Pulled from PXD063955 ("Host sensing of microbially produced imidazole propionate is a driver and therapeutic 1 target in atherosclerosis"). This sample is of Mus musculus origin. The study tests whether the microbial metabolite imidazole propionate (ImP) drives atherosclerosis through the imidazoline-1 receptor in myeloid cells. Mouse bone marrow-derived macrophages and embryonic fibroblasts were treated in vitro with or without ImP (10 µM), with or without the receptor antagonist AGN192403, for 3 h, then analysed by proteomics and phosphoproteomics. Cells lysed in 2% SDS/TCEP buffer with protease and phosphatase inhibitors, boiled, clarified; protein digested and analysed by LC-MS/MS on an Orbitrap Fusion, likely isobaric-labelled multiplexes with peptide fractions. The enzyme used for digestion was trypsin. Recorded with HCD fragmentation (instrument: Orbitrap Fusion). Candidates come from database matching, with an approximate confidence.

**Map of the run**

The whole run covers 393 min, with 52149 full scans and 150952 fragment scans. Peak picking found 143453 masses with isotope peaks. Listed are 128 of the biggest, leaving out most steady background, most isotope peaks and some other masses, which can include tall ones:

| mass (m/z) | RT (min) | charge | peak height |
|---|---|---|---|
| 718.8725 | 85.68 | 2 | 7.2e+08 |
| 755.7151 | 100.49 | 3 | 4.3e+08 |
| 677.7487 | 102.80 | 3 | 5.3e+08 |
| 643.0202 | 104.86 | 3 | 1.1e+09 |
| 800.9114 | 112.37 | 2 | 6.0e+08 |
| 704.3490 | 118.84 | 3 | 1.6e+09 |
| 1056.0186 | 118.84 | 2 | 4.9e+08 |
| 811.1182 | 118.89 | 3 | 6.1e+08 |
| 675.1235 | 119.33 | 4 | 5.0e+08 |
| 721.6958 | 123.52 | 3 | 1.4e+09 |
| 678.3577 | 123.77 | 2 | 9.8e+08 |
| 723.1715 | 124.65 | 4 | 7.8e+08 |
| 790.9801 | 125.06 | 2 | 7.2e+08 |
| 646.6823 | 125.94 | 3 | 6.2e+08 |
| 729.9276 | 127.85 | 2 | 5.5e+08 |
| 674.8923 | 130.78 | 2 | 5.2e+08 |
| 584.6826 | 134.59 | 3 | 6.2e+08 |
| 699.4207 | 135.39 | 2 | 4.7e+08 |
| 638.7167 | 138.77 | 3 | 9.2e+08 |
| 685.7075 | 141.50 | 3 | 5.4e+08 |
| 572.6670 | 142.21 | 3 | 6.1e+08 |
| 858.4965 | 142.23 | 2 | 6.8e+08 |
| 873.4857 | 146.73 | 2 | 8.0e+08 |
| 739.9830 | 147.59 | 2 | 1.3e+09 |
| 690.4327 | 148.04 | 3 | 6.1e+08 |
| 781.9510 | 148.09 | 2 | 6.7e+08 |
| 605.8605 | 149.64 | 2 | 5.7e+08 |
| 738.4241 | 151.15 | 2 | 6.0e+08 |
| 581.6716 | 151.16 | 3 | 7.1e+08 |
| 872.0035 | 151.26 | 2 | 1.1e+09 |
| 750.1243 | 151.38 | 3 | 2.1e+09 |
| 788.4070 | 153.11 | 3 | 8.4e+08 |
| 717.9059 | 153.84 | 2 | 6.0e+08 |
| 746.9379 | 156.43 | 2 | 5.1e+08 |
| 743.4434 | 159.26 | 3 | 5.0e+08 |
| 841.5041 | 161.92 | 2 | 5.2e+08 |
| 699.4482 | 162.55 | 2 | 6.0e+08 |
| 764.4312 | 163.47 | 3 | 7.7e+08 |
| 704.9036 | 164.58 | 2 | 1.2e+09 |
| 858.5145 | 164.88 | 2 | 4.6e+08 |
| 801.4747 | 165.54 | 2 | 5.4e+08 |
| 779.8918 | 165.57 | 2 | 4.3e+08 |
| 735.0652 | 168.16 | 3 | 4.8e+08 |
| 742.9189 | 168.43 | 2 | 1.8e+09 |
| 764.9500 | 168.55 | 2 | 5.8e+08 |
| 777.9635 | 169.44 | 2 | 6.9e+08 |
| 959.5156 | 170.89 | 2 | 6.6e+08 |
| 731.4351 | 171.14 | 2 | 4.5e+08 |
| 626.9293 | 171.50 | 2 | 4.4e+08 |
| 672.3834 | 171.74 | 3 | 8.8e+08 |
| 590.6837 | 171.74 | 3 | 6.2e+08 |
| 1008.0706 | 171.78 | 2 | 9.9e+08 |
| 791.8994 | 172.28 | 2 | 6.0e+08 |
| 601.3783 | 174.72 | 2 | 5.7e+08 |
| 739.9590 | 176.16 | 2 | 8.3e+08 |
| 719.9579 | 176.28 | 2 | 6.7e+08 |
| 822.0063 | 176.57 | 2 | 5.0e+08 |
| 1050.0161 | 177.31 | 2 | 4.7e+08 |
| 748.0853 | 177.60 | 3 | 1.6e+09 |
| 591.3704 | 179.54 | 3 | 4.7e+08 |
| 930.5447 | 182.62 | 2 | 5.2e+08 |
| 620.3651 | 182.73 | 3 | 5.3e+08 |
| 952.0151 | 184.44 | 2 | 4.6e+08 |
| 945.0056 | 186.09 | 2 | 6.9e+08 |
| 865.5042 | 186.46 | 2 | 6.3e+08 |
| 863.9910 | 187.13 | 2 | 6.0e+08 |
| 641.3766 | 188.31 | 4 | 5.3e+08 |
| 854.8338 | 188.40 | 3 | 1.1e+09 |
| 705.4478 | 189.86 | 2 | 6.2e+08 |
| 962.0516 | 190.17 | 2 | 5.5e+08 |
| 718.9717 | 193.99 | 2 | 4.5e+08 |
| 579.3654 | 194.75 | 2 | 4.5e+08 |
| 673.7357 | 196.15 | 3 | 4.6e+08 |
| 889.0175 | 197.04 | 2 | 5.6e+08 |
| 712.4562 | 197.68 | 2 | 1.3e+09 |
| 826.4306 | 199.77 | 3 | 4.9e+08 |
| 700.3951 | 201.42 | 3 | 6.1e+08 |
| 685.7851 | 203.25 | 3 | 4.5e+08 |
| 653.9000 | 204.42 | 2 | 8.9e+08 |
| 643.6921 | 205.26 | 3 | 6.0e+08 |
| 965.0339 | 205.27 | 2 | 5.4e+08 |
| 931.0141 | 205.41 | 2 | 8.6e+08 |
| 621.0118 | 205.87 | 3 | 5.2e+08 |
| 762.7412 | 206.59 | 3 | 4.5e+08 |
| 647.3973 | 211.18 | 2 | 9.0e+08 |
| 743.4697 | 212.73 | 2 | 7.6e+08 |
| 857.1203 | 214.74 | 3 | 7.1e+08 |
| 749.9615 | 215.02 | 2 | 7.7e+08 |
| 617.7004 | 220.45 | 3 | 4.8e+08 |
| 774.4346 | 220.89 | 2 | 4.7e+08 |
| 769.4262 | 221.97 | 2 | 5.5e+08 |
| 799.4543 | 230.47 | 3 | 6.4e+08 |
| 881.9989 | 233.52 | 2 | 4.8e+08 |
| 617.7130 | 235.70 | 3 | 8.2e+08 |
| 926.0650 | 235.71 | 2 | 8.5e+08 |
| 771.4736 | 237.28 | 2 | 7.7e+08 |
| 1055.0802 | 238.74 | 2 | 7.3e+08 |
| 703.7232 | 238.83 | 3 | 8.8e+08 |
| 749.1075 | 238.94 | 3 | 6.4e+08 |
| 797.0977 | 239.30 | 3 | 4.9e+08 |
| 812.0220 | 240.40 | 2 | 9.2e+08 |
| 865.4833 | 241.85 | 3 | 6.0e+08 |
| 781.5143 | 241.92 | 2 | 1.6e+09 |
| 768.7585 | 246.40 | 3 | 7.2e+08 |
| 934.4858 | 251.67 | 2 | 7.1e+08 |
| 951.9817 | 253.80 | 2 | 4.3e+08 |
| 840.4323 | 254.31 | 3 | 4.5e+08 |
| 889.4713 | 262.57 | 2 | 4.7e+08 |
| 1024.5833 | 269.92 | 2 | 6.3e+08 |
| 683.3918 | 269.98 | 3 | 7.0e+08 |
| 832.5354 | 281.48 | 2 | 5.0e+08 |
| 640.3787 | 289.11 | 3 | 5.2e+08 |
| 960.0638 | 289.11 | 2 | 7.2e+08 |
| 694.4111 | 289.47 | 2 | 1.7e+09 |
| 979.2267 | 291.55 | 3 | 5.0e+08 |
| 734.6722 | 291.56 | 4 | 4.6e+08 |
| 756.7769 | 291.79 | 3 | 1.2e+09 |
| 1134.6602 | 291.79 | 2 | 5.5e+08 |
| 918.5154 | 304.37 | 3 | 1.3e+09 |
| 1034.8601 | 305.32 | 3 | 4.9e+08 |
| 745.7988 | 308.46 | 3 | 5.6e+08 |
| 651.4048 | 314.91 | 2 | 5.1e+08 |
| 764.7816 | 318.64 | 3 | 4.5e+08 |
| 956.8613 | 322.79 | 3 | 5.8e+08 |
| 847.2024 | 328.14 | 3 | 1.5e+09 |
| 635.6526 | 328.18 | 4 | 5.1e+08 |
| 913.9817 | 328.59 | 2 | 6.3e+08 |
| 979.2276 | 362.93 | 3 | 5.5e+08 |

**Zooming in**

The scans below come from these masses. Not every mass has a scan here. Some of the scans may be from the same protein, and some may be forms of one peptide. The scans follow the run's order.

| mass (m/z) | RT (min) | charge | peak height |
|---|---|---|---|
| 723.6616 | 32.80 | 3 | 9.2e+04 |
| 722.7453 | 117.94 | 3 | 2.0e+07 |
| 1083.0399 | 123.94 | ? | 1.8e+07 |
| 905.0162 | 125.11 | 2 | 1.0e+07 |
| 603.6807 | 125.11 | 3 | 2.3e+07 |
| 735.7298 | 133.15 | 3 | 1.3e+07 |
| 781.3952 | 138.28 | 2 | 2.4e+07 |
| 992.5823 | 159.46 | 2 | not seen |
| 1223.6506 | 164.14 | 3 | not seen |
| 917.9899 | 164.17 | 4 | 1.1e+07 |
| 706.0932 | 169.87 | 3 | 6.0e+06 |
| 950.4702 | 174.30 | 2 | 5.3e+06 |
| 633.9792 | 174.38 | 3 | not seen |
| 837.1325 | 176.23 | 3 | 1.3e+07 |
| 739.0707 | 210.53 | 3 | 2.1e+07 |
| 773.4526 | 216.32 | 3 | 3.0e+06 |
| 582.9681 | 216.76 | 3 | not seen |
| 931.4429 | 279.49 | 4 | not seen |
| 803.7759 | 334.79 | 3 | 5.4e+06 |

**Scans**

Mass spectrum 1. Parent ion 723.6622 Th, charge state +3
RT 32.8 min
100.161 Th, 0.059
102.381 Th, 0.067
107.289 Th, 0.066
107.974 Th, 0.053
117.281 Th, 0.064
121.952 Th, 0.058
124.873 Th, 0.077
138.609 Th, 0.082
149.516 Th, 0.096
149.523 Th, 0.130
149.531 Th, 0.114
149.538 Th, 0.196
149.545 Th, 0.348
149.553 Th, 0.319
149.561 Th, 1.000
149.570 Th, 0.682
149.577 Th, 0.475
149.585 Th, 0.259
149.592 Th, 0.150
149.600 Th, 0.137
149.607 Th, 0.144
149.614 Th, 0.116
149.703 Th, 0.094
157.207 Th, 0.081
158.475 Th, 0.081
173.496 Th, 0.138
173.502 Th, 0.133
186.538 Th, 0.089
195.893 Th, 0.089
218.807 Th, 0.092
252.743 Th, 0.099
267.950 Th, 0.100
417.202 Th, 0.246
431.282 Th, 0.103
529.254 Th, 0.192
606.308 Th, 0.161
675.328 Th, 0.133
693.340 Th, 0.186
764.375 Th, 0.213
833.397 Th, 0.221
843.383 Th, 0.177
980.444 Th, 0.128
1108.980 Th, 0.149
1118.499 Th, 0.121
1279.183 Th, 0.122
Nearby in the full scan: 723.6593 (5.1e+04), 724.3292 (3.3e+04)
Sequence: [TMTpro]-ADDSASEASSTGQEPC[Carbamidomethyl]PR (very likely, 90%)
Marked peaks:
ion	m/z
y4	529.254
y7	843.383
y10	1118.499
b3	606.308
b4	693.340
b5	764.375
b7	980.444
b4-H2O	675.328
b6-H2O	833.397

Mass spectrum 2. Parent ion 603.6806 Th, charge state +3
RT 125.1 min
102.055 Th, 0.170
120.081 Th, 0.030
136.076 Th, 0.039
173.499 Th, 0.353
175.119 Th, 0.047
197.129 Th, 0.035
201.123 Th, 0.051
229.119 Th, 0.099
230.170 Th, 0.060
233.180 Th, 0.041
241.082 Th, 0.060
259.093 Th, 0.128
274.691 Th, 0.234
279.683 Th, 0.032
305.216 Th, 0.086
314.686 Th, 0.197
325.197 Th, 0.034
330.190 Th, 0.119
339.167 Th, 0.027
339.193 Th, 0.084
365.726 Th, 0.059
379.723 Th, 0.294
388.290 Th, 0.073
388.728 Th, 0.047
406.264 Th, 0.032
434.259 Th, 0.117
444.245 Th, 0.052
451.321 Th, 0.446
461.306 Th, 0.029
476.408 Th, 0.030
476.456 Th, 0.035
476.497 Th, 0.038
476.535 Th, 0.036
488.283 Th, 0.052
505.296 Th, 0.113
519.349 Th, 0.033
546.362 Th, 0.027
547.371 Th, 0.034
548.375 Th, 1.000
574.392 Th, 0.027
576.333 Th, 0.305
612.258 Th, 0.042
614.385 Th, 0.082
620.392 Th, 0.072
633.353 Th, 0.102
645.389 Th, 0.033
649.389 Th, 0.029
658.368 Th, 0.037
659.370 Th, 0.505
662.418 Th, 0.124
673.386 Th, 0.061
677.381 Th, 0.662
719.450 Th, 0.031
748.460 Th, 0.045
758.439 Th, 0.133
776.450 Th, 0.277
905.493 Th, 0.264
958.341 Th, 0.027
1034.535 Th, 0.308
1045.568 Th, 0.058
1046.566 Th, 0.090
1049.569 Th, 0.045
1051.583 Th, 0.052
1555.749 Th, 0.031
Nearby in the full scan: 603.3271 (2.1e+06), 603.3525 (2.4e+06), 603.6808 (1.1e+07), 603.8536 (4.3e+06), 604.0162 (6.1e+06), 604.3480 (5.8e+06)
Sequence: [TMTpro]-EAATVEELNPK[TMTpro] (near certain, 99%)
Marked peaks:
ion	m/z
y1	451.321
y2	548.375
y2^2+	274.691
y3	662.418
b1	434.259
b2	505.296
b3	576.333
b4	677.381
b5	776.450
b6	905.493
b7	1034.535
y3-NH3	645.389
b4-H2O	659.370
b5-H2O	758.439
a1	406.264
a4	649.389
a5	748.460
int TV	201.123
int VE	229.119
int EE-H2O	241.082
int EE	259.093
immonium E	102.055
whole tag	305.216

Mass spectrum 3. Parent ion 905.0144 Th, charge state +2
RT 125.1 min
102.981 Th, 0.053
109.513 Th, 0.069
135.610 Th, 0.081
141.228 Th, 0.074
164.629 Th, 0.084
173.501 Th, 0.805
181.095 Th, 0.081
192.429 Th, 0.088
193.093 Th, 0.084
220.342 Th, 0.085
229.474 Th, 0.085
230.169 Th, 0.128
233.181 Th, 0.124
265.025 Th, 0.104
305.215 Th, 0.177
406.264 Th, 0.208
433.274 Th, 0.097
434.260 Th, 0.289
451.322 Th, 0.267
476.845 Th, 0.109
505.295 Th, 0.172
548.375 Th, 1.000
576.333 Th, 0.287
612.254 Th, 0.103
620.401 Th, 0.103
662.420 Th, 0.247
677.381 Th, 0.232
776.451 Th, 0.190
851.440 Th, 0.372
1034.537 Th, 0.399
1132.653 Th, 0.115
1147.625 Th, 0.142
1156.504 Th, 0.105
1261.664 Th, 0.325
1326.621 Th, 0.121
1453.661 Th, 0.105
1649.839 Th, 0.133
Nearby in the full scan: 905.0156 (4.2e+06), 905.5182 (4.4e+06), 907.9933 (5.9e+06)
Same neutral mass as scan 2, in a different charge state and at about the same time. Shared peaks include scan 2's b2, b3, b4, b5, b7, y1, y2 and y3.
Sequence: [TMTpro]-EAATVEELNPK[TMTpro] (near certain, 99%)
Marked peaks:
ion	m/z
y1	451.322
y2	548.375
y3	662.420
y7	1132.653
b1	434.260
b2	505.295
b3	576.333
b4	677.381
b5	776.451
b7	1034.537
b8	1147.625
b9	1261.664
a1	406.264
whole tag	305.215

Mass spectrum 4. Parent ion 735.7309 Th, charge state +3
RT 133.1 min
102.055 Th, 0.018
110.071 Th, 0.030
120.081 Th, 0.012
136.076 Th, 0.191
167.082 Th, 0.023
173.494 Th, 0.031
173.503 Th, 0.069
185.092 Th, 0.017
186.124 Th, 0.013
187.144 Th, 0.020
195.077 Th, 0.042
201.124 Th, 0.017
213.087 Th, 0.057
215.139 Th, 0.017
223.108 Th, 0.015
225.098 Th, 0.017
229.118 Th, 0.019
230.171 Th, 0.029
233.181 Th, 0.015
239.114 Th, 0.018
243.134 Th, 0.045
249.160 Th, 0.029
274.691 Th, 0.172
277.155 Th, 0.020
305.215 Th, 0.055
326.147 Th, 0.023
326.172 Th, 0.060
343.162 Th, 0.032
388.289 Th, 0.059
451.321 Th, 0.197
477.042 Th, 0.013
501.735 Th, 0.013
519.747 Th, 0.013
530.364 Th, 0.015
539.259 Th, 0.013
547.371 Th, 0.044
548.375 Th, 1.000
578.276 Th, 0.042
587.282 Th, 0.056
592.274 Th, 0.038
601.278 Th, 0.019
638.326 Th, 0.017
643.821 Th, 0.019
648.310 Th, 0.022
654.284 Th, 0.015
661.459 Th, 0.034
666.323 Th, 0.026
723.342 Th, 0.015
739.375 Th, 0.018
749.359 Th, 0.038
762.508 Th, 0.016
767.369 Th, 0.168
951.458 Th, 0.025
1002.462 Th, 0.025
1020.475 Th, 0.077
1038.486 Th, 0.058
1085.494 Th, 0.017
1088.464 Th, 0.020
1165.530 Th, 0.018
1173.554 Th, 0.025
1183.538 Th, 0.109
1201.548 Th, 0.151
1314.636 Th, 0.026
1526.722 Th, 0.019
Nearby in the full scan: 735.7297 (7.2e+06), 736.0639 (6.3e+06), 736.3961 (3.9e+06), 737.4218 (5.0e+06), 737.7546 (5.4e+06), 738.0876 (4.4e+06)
Sequence: LDNVSHTPSSYIETLPK[TMTpro] (near certain, 99%)
Marked peaks:
ion	m/z
y1	451.321
y2	548.375
y2^2+	274.691
y3	661.459
y4	762.508
b2	229.118
b3	343.162
b6	666.323
b7	767.369
b9	951.458
b10	1038.486
b10^2+	519.747
b11	1201.548
b11^2+	601.278
b12	1314.636
y2-H2O	530.364
b6-H2O	648.310
b7-H2O	749.359
b10-H2O	1020.475
b11-H2O	1183.538
b11-H2O^2+	592.274
b14-H2O	1526.722
a2	201.124
a6	638.326
a7	739.375
a11	1173.554
int PS-H2O	167.082
int PS	185.092
int TL-CO	187.144
int TL	215.139
int SH	225.098
int HT	239.114
int IE	243.134
int YI-CO	249.160
int YI	277.155
int SHT	326.147
immonium E	102.055
immonium H	110.071
immonium Y	136.076
whole tag	305.215

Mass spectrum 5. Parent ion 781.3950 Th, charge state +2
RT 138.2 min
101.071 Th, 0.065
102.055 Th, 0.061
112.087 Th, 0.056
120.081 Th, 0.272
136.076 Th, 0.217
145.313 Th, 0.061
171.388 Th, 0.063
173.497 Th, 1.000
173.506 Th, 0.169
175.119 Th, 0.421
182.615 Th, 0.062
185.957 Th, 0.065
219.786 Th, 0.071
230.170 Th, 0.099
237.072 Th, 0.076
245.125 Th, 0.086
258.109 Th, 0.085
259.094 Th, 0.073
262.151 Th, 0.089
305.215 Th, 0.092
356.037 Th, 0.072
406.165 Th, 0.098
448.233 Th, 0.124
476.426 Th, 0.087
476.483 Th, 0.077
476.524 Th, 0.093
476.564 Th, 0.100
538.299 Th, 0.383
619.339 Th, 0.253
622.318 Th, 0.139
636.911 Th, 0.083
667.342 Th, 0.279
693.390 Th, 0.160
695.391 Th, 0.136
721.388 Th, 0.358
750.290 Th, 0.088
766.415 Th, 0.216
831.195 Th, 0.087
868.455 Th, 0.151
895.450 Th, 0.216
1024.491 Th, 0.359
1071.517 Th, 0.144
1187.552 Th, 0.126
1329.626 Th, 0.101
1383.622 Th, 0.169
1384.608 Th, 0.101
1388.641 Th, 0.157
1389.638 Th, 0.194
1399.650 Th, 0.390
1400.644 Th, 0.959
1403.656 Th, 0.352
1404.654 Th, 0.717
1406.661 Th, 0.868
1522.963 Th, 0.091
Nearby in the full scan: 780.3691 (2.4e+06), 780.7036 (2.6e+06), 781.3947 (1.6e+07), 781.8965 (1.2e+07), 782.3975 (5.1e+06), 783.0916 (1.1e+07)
Sequence: [TMTpro]-GEQFEEYLSR (near certain, 99%)
Marked peaks:
ion	m/z
y1	175.119
y2	262.151
y4	538.299
y5	667.342
y8	1071.517
b3	619.339
b5	895.450
b6	1024.491
b7	1187.552
y2-NH3	245.125
immonium Q	101.071
immonium E	102.055
immonium R-NH3	112.087
immonium F	120.081
immonium Y	136.076
whole tag	305.215

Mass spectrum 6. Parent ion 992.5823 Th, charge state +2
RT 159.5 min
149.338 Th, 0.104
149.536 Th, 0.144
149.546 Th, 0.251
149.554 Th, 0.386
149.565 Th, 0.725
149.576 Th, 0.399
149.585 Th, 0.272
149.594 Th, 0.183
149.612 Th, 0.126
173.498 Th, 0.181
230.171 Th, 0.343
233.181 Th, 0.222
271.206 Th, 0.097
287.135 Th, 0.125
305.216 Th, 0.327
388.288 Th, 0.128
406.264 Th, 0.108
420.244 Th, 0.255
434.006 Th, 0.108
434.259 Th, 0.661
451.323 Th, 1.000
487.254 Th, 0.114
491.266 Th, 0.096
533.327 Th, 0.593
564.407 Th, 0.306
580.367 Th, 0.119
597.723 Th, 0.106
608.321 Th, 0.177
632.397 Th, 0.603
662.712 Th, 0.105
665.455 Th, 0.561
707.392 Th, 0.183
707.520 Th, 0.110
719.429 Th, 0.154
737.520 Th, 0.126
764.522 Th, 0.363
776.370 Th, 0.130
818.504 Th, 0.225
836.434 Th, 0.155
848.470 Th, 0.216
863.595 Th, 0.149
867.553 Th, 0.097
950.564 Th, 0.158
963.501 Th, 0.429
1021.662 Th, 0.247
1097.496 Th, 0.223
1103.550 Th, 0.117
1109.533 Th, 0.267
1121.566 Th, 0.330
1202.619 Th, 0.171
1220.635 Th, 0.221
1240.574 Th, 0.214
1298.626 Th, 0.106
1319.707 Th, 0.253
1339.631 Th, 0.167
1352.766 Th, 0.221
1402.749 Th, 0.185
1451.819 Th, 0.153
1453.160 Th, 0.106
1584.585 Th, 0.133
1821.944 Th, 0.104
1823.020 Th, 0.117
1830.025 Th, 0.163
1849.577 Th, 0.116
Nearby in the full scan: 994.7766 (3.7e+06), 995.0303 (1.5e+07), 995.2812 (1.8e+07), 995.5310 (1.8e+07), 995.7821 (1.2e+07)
Sequence: [TMTpro]-EVVSEDGTVVTIK[TMTpro] (near certain, 99%)
Marked peaks:
ion	m/z
y1	451.323
y2	564.407
y3	665.455
y4	764.522
y5	863.595
y7	1021.662
y10	1352.766
b1	434.259
b2	533.327
b3	632.397
b4	719.429
b5	848.470
b6	963.501
b8	1121.566
b9	1220.635
b10	1319.707
b8-H2O	1103.550
b9-H2O	1202.619
b11-H2O	1402.749
a1	406.264
whole tag	305.216

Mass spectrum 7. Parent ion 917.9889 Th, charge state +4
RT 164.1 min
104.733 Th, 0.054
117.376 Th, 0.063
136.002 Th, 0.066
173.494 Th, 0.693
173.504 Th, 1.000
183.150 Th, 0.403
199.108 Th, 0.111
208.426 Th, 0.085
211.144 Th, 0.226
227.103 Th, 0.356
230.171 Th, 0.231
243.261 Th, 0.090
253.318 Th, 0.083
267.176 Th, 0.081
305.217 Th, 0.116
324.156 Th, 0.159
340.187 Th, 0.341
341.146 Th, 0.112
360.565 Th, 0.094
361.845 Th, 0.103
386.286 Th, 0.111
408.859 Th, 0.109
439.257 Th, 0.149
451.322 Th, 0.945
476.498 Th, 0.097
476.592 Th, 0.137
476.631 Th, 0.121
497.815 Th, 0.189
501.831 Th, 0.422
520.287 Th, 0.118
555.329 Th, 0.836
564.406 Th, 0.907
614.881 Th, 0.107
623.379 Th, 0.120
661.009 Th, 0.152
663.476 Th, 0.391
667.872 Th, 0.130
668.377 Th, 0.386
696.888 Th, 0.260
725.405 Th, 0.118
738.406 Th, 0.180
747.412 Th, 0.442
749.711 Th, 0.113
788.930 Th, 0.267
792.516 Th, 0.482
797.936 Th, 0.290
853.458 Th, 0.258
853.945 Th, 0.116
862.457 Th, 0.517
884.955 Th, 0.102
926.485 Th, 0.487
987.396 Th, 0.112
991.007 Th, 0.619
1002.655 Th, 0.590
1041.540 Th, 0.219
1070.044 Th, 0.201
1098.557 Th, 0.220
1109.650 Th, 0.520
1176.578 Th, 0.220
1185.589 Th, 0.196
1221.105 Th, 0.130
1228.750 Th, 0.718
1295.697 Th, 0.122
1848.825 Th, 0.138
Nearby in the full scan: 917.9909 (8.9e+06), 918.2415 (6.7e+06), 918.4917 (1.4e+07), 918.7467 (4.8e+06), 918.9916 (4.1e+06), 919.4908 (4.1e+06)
Sequence: [TMTpro]-GK[TMTpro]AEDPEGTTEQETGGSSAPEPLEVIK[TMTpro] (near certain, 98%)
Marked peaks:
ion	m/z
y1	451.322
y2	564.406
y3	663.476
y4	792.516
y6	1002.655
y6^2+	501.831
y8	1228.750
y8^2+	614.881
b4^2+	497.815
b5	1109.650
b5^2+	555.329
b7^2+	668.377
b8^2+	696.888
b9^2+	747.412
b10^2+	797.936
b11^2+	862.457
b12^2+	926.485
b13^2+	991.007
b14^2+	1041.540
b15^2+	1070.044
b16^2+	1098.557
b18^2+	1185.589
b19^2+	1221.105
b9-H2O^2+	738.406
b10-H2O^2+	788.930
b11-H2O^2+	853.458
b11-NH3^2+	853.945
b18-H2O^2+	1176.578
int PL-CO	183.150
int PE-CO	199.108
int PL	211.144
int PE	227.103
int PEP	324.156
int EPL	340.187
int PLEV	439.257
whole tag	305.217

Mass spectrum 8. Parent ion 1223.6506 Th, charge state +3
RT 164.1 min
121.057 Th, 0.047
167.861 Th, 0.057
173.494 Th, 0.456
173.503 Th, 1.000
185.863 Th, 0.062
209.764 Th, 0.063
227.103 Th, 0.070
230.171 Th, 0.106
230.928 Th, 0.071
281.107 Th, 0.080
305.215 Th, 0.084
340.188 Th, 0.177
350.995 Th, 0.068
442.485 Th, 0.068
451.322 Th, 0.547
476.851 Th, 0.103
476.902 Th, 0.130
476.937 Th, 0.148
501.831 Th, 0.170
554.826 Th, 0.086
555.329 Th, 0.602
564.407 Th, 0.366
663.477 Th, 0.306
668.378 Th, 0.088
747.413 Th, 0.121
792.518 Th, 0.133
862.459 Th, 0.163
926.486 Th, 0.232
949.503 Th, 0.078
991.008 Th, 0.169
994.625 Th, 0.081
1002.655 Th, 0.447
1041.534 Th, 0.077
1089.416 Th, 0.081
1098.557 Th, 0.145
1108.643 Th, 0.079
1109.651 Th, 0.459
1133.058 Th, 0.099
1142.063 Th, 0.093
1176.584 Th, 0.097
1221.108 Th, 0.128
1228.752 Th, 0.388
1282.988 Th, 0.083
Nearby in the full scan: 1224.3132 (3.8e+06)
The same neutral mass as scan 7, at another charge and at about the same time. Shared peaks include scan 7's b19^2+, y1, y2, y3, y4, y6, y6^2+ and y8.
Sequence: [TMTpro]-GK[TMTpro]AEDPEGTTEQETGGSSAPEPLEVIK[TMTpro] (near certain, 99%)
Marked peaks:
ion	m/z
y1	451.322
y2	564.407
y3	663.477
y4	792.518
y6	1002.655
y6^2+	501.831
y8	1228.752
b4	994.625
b5	1109.651
b5^2+	555.329
b7^2+	668.378
b9^2+	747.413
b11^2+	862.459
b12^2+	926.486
b13^2+	991.008
b14^2+	1041.534
b16^2+	1098.557
b17^2+	1142.063
b19^2+	1221.108
b17-H2O^2+	1133.058
b18-H2O^2+	1176.584
int PE	227.103
int EPL	340.188
whole tag	305.215

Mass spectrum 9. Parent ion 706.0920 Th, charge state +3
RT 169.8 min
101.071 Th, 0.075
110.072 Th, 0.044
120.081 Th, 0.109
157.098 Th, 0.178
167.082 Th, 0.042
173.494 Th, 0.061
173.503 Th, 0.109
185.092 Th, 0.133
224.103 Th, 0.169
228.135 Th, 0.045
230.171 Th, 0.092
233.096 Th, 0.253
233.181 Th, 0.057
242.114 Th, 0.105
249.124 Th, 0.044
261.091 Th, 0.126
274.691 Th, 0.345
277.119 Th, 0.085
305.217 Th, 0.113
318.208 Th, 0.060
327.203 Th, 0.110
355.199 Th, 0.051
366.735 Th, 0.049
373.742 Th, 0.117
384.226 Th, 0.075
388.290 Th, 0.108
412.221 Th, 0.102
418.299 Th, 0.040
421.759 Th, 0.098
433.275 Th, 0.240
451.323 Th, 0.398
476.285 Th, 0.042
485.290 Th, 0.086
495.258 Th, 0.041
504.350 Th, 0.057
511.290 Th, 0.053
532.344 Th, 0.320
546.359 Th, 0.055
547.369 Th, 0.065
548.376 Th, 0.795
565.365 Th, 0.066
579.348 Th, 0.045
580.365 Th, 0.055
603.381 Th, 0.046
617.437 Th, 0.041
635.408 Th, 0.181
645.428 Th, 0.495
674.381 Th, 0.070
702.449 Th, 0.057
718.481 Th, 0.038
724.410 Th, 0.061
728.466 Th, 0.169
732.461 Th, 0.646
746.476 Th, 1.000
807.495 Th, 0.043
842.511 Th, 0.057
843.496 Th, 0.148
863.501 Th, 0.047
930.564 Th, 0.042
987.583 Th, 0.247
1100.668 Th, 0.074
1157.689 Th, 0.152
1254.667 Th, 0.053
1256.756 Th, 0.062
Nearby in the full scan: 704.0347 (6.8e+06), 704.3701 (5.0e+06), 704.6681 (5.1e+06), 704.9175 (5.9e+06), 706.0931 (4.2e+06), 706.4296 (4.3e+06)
Sequence: [TMTpro]-QVLTPSGLGVQPSPK[TMTpro] (near certain, 99%)
Marked peaks:
ion	m/z
y1	451.323
y2	548.376
y2^2+	274.691
y3	635.408
y3^2+	318.208
y4	732.461
y4^2+	366.735
y14^2+	842.511
b1	433.275
b2	532.344
b3	645.428
b4	746.476
b6	930.564
b7	987.583
b8	1100.668
b9	1157.689
b10	1256.756
y5-NH3	843.496
y5-H2O^2+	421.759
b4-H2O	728.466
a2	504.350
a3	617.437
a4	718.481
int GV	157.098
int PS-H2O	167.082
int PS	185.092
int PSG-H2O	224.103
int VQ	228.135
int PSG	242.114
int GLGV	327.203
int PSGL	355.199
int VQPS	412.221
int PSGLGV	511.290
immonium Q	101.071
whole tag	305.217

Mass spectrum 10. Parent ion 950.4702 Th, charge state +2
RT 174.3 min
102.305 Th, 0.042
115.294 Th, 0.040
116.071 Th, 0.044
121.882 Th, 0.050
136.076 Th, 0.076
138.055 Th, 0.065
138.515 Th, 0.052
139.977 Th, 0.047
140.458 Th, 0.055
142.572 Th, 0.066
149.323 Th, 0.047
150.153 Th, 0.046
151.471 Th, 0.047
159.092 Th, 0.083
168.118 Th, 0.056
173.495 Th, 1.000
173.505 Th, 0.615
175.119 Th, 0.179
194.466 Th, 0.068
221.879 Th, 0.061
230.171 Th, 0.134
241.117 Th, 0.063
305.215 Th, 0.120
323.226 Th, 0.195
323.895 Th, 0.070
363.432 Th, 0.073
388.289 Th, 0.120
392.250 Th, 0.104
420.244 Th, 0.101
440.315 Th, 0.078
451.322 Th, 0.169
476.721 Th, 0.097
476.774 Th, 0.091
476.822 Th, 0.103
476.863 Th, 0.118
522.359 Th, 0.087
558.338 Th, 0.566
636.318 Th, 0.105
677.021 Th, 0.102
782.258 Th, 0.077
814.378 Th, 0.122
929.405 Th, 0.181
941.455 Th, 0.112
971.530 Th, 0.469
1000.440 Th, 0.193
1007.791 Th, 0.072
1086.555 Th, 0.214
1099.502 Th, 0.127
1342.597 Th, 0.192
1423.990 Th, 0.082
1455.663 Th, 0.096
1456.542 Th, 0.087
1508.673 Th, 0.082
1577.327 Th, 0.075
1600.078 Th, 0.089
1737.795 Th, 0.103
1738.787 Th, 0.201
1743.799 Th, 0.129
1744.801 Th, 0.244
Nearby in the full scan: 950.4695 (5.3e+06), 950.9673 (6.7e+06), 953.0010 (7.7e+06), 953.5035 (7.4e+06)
Sequence: [TMTpro]-SC[Carbamidomethyl]FDDAVQDIAQAR (very likely, 90%)
Marked peaks:
ion	m/z
y1	175.119
y5	558.338
y9	971.530
y10	1086.555
y13	1508.673
b1	392.250
b4	814.378
b5	929.405
b6	1000.440
b7	1099.502
b9	1342.597
b10	1455.663
parent-H2O^2+	941.455
whole tag	305.215

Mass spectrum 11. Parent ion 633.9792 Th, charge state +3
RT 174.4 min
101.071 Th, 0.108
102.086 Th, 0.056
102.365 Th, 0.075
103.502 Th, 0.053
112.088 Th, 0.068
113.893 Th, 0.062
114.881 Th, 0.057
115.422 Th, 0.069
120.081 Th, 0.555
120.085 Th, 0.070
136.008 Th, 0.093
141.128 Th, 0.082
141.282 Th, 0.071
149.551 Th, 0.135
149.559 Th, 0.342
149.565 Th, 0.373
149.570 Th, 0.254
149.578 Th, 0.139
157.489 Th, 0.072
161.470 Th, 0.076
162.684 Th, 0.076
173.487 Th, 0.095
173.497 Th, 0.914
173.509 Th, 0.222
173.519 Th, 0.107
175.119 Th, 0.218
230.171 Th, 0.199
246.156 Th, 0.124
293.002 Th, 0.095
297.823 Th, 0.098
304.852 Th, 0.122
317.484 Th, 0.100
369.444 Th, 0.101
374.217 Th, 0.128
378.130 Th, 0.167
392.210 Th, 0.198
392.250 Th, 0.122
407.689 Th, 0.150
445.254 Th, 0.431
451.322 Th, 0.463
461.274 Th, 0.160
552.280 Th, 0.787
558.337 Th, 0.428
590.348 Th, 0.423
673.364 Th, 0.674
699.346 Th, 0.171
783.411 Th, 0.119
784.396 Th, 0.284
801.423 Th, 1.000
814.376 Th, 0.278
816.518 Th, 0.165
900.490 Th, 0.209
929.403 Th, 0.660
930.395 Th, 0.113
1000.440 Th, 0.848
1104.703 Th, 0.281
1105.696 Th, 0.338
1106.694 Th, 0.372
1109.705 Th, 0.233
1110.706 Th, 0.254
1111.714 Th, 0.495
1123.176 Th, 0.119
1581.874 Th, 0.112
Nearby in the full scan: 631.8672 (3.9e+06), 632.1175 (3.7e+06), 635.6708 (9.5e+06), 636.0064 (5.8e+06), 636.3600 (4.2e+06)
The same neutral mass as scan 10, at another charge and at about the same time. Recurring here: scan 10's b1, b4, b5, b6, y1 and y5.
Sequence: [TMTpro]-SC[Carbamidomethyl]FDDAVQDIAQAR (near certain, 99%)
Marked peaks:
ion	m/z
y1	175.119
y2	246.156
y3	374.217
y4	445.254
y5	558.337
y6	673.364
y7	801.423
y8	900.490
b1	392.250
b2	552.280
b3	699.346
b4	814.376
b5	929.403
b6	1000.440
y7-H2O	783.411
y7-NH3	784.396
y7-H2O^2+	392.210
int FDD	378.130
immonium Q	101.071
immonium R-NH3	112.088
immonium F	120.081

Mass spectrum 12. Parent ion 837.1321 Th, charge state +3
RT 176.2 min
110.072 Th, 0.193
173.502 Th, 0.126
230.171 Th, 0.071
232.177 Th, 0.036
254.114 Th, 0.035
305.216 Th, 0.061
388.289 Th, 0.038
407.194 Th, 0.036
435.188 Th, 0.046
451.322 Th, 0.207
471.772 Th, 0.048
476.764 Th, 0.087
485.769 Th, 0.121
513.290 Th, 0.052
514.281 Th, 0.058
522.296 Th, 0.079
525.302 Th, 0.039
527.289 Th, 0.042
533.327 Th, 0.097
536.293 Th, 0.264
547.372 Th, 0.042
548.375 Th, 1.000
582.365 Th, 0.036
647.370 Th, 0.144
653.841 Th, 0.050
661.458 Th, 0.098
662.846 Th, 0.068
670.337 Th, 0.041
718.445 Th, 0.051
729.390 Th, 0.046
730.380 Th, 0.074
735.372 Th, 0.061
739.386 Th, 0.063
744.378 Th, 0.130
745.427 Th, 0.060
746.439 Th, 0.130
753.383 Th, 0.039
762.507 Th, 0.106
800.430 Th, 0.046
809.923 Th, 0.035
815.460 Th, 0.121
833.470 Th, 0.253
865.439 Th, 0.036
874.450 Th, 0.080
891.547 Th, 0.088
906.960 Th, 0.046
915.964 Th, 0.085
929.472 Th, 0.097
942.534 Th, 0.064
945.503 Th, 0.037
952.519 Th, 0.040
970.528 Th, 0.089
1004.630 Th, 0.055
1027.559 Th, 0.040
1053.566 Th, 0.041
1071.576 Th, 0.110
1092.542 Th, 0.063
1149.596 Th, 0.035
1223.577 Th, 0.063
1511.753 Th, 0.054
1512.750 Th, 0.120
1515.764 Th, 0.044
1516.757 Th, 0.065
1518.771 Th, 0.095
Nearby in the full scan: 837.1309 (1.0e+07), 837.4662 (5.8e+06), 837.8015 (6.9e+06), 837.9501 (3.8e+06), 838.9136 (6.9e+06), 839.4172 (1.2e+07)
Relative to scan 4, the neutral mass is about 304.20 Da heavier. Shared peaks include that scan's y1, y2, y3 and y4. Moved by the same mass, divided by the ion's charge: scan 4's b2 to 533.327, b3 to 647.370, b6 to 970.528, b7 to 1071.576, b11^2+ to 753.383.
Sequence: [TMTpro]-LDNVSHTPSSYIETLPK[TMTpro] (near certain, 99%)
Marked peaks:
ion	m/z
y1	451.322
y2	548.375
y3	661.458
y4	762.507
y5	891.547
y6	1004.630
b2	533.327
b3	647.370
b4	746.439
b5	833.470
b6	970.528
b6^2+	485.769
b7	1071.576
b7^2+	536.293
b11^2+	753.383
b12^2+	809.923
b13^2+	874.450
b5-H2O	815.460
b6-H2O	952.519
b6-H2O^2+	476.764
b7-H2O	1053.566
b7-H2O^2+	527.289
b10-H2O^2+	662.846
b11-H2O^2+	744.378
b13-H2O^2+	865.439
b14-H2O^2+	915.964
a4	718.445
a6	942.534
int PSSY	435.188
immonium H	110.072
whole tag	305.216

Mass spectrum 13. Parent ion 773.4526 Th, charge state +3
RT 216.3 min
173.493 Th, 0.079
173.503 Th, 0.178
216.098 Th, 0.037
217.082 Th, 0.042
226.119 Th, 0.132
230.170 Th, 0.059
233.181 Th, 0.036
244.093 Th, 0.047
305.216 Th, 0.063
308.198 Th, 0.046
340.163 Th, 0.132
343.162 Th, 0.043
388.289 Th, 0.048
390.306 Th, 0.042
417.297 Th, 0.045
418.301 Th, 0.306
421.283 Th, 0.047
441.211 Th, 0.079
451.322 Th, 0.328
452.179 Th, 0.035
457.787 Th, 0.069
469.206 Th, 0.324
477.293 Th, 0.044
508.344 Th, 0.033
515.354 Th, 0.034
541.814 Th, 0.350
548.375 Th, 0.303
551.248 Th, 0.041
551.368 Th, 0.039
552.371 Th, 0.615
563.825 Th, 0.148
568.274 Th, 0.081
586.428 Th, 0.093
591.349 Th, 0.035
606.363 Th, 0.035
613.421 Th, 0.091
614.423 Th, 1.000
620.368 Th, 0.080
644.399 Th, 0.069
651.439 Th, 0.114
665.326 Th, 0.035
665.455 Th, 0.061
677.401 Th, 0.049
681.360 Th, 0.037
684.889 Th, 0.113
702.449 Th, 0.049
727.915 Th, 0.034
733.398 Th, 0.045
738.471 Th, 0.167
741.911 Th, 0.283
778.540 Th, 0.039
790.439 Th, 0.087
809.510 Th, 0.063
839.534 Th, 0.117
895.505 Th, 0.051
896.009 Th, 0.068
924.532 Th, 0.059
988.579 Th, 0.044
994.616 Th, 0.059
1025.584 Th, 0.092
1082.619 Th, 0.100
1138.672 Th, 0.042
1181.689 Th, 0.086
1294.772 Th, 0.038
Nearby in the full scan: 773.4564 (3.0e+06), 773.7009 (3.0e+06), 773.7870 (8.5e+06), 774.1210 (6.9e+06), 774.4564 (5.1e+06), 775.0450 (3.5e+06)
Sequence: no reliable match
Several fragments fit a peptide of similar m/z: [TMTpro]-LPVPQNEVITDASVTK[TMTpro]/3 at m/z 773.79, with y1 451.322, b2 515.354, y2 552.371, b3 614.423, y3 651.439, y4 738.471, y5 809.510, b5 839.534, y6 924.532, y7 1025.584, b7 1082.619, y8 1138.672, b8 1181.689, b9 1294.772

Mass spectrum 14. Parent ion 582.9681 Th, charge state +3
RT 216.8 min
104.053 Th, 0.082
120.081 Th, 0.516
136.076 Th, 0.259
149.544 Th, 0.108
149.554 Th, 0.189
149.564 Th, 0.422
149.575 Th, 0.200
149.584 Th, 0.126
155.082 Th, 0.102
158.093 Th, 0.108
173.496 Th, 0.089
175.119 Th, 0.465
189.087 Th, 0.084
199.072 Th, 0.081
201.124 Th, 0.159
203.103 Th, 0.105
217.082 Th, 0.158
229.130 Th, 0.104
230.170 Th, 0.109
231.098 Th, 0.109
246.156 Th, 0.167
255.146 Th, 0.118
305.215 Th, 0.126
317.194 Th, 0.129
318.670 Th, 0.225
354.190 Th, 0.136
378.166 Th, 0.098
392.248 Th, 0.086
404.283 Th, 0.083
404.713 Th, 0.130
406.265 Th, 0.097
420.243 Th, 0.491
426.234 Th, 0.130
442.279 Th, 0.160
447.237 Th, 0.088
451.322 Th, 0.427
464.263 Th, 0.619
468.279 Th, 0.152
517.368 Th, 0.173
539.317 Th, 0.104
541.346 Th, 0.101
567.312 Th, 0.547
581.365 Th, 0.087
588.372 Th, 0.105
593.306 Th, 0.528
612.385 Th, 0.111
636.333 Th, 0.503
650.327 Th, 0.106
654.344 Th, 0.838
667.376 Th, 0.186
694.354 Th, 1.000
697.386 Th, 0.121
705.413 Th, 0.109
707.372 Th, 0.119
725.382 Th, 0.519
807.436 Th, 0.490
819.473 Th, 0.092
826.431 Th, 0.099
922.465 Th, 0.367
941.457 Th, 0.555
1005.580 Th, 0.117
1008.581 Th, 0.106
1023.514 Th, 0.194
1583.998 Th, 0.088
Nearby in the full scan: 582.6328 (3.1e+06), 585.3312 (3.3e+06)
Sequence: [TMTpro]-DFSATNLTEFAAR (very likely, 90%)
Marked peaks:
ion	m/z
y1	175.119
y2	246.156
y3	317.194
y4	464.263
y5	593.306
y6	694.354
y7	807.436
b1	420.243
b2	567.312
b3	654.344
b4	725.382
b5	826.431
y1-NH3	158.093
y2-NH3	229.130
y4-NH3	447.237
b3-H2O	636.333
b4-H2O	707.372
b6-H2O	922.465
a1	392.248
a2	539.317
a4	697.386
int TE-CO	203.103
int TE	231.098
int TEF	378.166
immonium F	120.081
whole tag	305.215

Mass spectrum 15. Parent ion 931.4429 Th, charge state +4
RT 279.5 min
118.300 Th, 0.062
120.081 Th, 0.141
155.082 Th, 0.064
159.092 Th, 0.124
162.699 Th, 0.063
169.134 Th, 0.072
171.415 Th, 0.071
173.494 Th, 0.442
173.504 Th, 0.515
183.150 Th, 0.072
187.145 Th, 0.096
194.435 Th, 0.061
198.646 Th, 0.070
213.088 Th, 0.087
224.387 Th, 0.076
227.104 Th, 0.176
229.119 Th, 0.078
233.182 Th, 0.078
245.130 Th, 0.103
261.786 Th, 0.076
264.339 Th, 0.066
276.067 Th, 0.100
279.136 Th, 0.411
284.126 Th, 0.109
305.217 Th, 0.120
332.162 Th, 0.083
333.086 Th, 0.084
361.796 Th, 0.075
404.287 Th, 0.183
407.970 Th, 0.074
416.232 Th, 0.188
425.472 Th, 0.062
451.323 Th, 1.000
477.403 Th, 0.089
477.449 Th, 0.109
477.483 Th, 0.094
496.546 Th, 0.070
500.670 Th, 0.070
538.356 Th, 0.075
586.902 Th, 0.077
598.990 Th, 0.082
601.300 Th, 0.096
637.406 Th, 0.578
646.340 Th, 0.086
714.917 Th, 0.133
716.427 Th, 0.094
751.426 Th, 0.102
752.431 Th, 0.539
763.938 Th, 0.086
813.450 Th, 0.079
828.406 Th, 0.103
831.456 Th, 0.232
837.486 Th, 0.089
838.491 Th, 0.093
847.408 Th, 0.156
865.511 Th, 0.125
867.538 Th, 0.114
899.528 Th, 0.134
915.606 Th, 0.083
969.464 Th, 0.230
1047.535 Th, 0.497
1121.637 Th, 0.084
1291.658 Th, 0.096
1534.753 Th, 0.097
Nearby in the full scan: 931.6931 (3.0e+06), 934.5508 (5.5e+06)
Sequence: SEPDK[TMTpro]ADPFSFEGPEIVDC[Carbamidomethyl]DGC[Carbamidomethyl]TIDWK[TMTpro] (very likely, 90%)
Marked peaks:
ion	m/z
y1	451.323
y2	637.406
y3	752.431
y4	865.511
b7	1047.535
b9	1291.658
b15^2+	969.464
b13-H2O^2+	847.408
int ADP	284.126
int PFS	332.162
int C[Carbamidomethyl]DG	333.086
int PDK[TMTpro]A	716.427
int PDK[TMTpro]AD	831.456
immonium F	120.081
immonium W	159.092
whole tag	305.217

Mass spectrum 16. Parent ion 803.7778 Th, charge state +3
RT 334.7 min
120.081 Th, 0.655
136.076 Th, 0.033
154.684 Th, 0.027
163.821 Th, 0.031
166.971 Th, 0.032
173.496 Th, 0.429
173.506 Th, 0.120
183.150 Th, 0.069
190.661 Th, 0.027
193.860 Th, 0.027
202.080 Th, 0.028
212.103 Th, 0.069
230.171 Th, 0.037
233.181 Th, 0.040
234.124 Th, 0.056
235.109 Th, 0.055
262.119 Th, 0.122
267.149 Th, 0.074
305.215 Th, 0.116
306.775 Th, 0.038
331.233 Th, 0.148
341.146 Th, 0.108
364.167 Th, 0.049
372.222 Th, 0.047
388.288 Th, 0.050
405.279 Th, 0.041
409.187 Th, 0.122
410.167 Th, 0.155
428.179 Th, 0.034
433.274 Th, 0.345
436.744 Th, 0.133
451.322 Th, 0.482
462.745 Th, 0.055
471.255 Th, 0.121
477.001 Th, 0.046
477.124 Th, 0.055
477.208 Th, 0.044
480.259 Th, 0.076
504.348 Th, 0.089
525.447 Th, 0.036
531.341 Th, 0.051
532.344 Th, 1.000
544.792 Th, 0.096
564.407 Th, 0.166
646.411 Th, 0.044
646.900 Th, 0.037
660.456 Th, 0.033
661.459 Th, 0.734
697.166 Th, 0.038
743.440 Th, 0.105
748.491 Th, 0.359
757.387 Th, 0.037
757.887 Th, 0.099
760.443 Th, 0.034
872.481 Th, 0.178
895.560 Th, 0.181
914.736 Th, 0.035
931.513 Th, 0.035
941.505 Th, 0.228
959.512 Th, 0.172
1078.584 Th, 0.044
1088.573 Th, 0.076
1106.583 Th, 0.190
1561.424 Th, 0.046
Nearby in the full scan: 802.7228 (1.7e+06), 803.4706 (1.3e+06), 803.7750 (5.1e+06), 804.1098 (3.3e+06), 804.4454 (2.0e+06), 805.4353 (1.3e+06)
Sequence: [TMTpro]-QVPNESFFNFFSPLK[TMTpro] (near certain, 99%)
Marked peaks:
ion	m/z
y1	451.322
y2	564.407
y3	661.459
y3^2+	331.233
y4	748.491
y5	895.560
b1	433.274
b2	532.344
b4	743.440
b5	872.481
b6	959.512
b7	1106.583
b6-H2O	941.505
b7-H2O	1088.573
a1	405.279
a2	504.348
a7	1078.584
int PN	212.103
int FN-CO	234.124
int SF	235.109
int FN	262.119
int PNE	341.146
int FFN	409.187
int PNES	428.179
immonium F	120.081
whole tag	305.215

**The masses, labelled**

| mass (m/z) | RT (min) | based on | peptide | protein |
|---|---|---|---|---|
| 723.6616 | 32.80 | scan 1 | [TMTpro]-ADDSASEASSTGQEPC[Carbamidomethyl]PR | Klhdc4 |
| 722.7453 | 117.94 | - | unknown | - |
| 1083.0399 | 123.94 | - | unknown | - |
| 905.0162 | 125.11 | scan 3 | [TMTpro]-EAATVEELNPK[TMTpro] | Nap1l4 |
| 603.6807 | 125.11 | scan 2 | [TMTpro]-EAATVEELNPK[TMTpro] | Nap1l4 |
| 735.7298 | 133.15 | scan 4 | LDNVSHTPSSYIETLPK[TMTpro] | Nap1l4 |
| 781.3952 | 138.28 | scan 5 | [TMTpro]-GEQFEEYLSR | Klhdc4 |
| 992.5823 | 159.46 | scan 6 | [TMTpro]-EVVSEDGTVVTIK[TMTpro] | Klhdc4 |
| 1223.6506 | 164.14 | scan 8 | [TMTpro]-GK[TMTpro]AEDPEGTTEQETGGSSAPEPLEVIK[TMTpro] | Klhdc4 |
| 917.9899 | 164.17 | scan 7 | [TMTpro]-GK[TMTpro]AEDPEGTTEQETGGSSAPEPLEVIK[TMTpro] | Klhdc4 |
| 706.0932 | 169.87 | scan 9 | [TMTpro]-QVLTPSGLGVQPSPK[TMTpro] | Klhdc4 |
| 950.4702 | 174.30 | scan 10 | [TMTpro]-SC[Carbamidomethyl]FDDAVQDIAQAR | Klhdc4 |
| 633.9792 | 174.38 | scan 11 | [TMTpro]-SC[Carbamidomethyl]FDDAVQDIAQAR | Klhdc4 |
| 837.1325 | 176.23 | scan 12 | [TMTpro]-LDNVSHTPSSYIETLPK[TMTpro] | Nap1l4 |
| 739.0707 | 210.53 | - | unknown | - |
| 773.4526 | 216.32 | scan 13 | unknown | - |
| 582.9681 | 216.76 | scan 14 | [TMTpro]-DFSATNLTEFAAR | a variant or close relative of Acaa2 |
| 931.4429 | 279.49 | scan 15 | SEPDK[TMTpro]ADPFSFEGPEIVDC[Carbamidomethyl]DGC[Carbamidomethyl]TIDWK[TMTpro] | Nap1l4 |
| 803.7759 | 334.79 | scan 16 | [TMTpro]-QVPNESFFNFFSPLK[TMTpro] | Nap1l4 |

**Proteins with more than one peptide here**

- Scans 1, 5, 6, 7, 8, 9, 10 and 11: 6 peptides of Kelch domain-containing protein 4 (Klhdc4, Q921I2). These scans cover residues 360-432, 529-538 and 570-583 of its 584 residues.
- Scans 2, 3, 4, 12, 15 and 16: 4 peptides of Nucleosome assembly protein 1-like 4 (Nap1l4, Q78ZA7). These scans cover residues 45-61, 147-157, 229-255 and 283-297 of its 375 residues.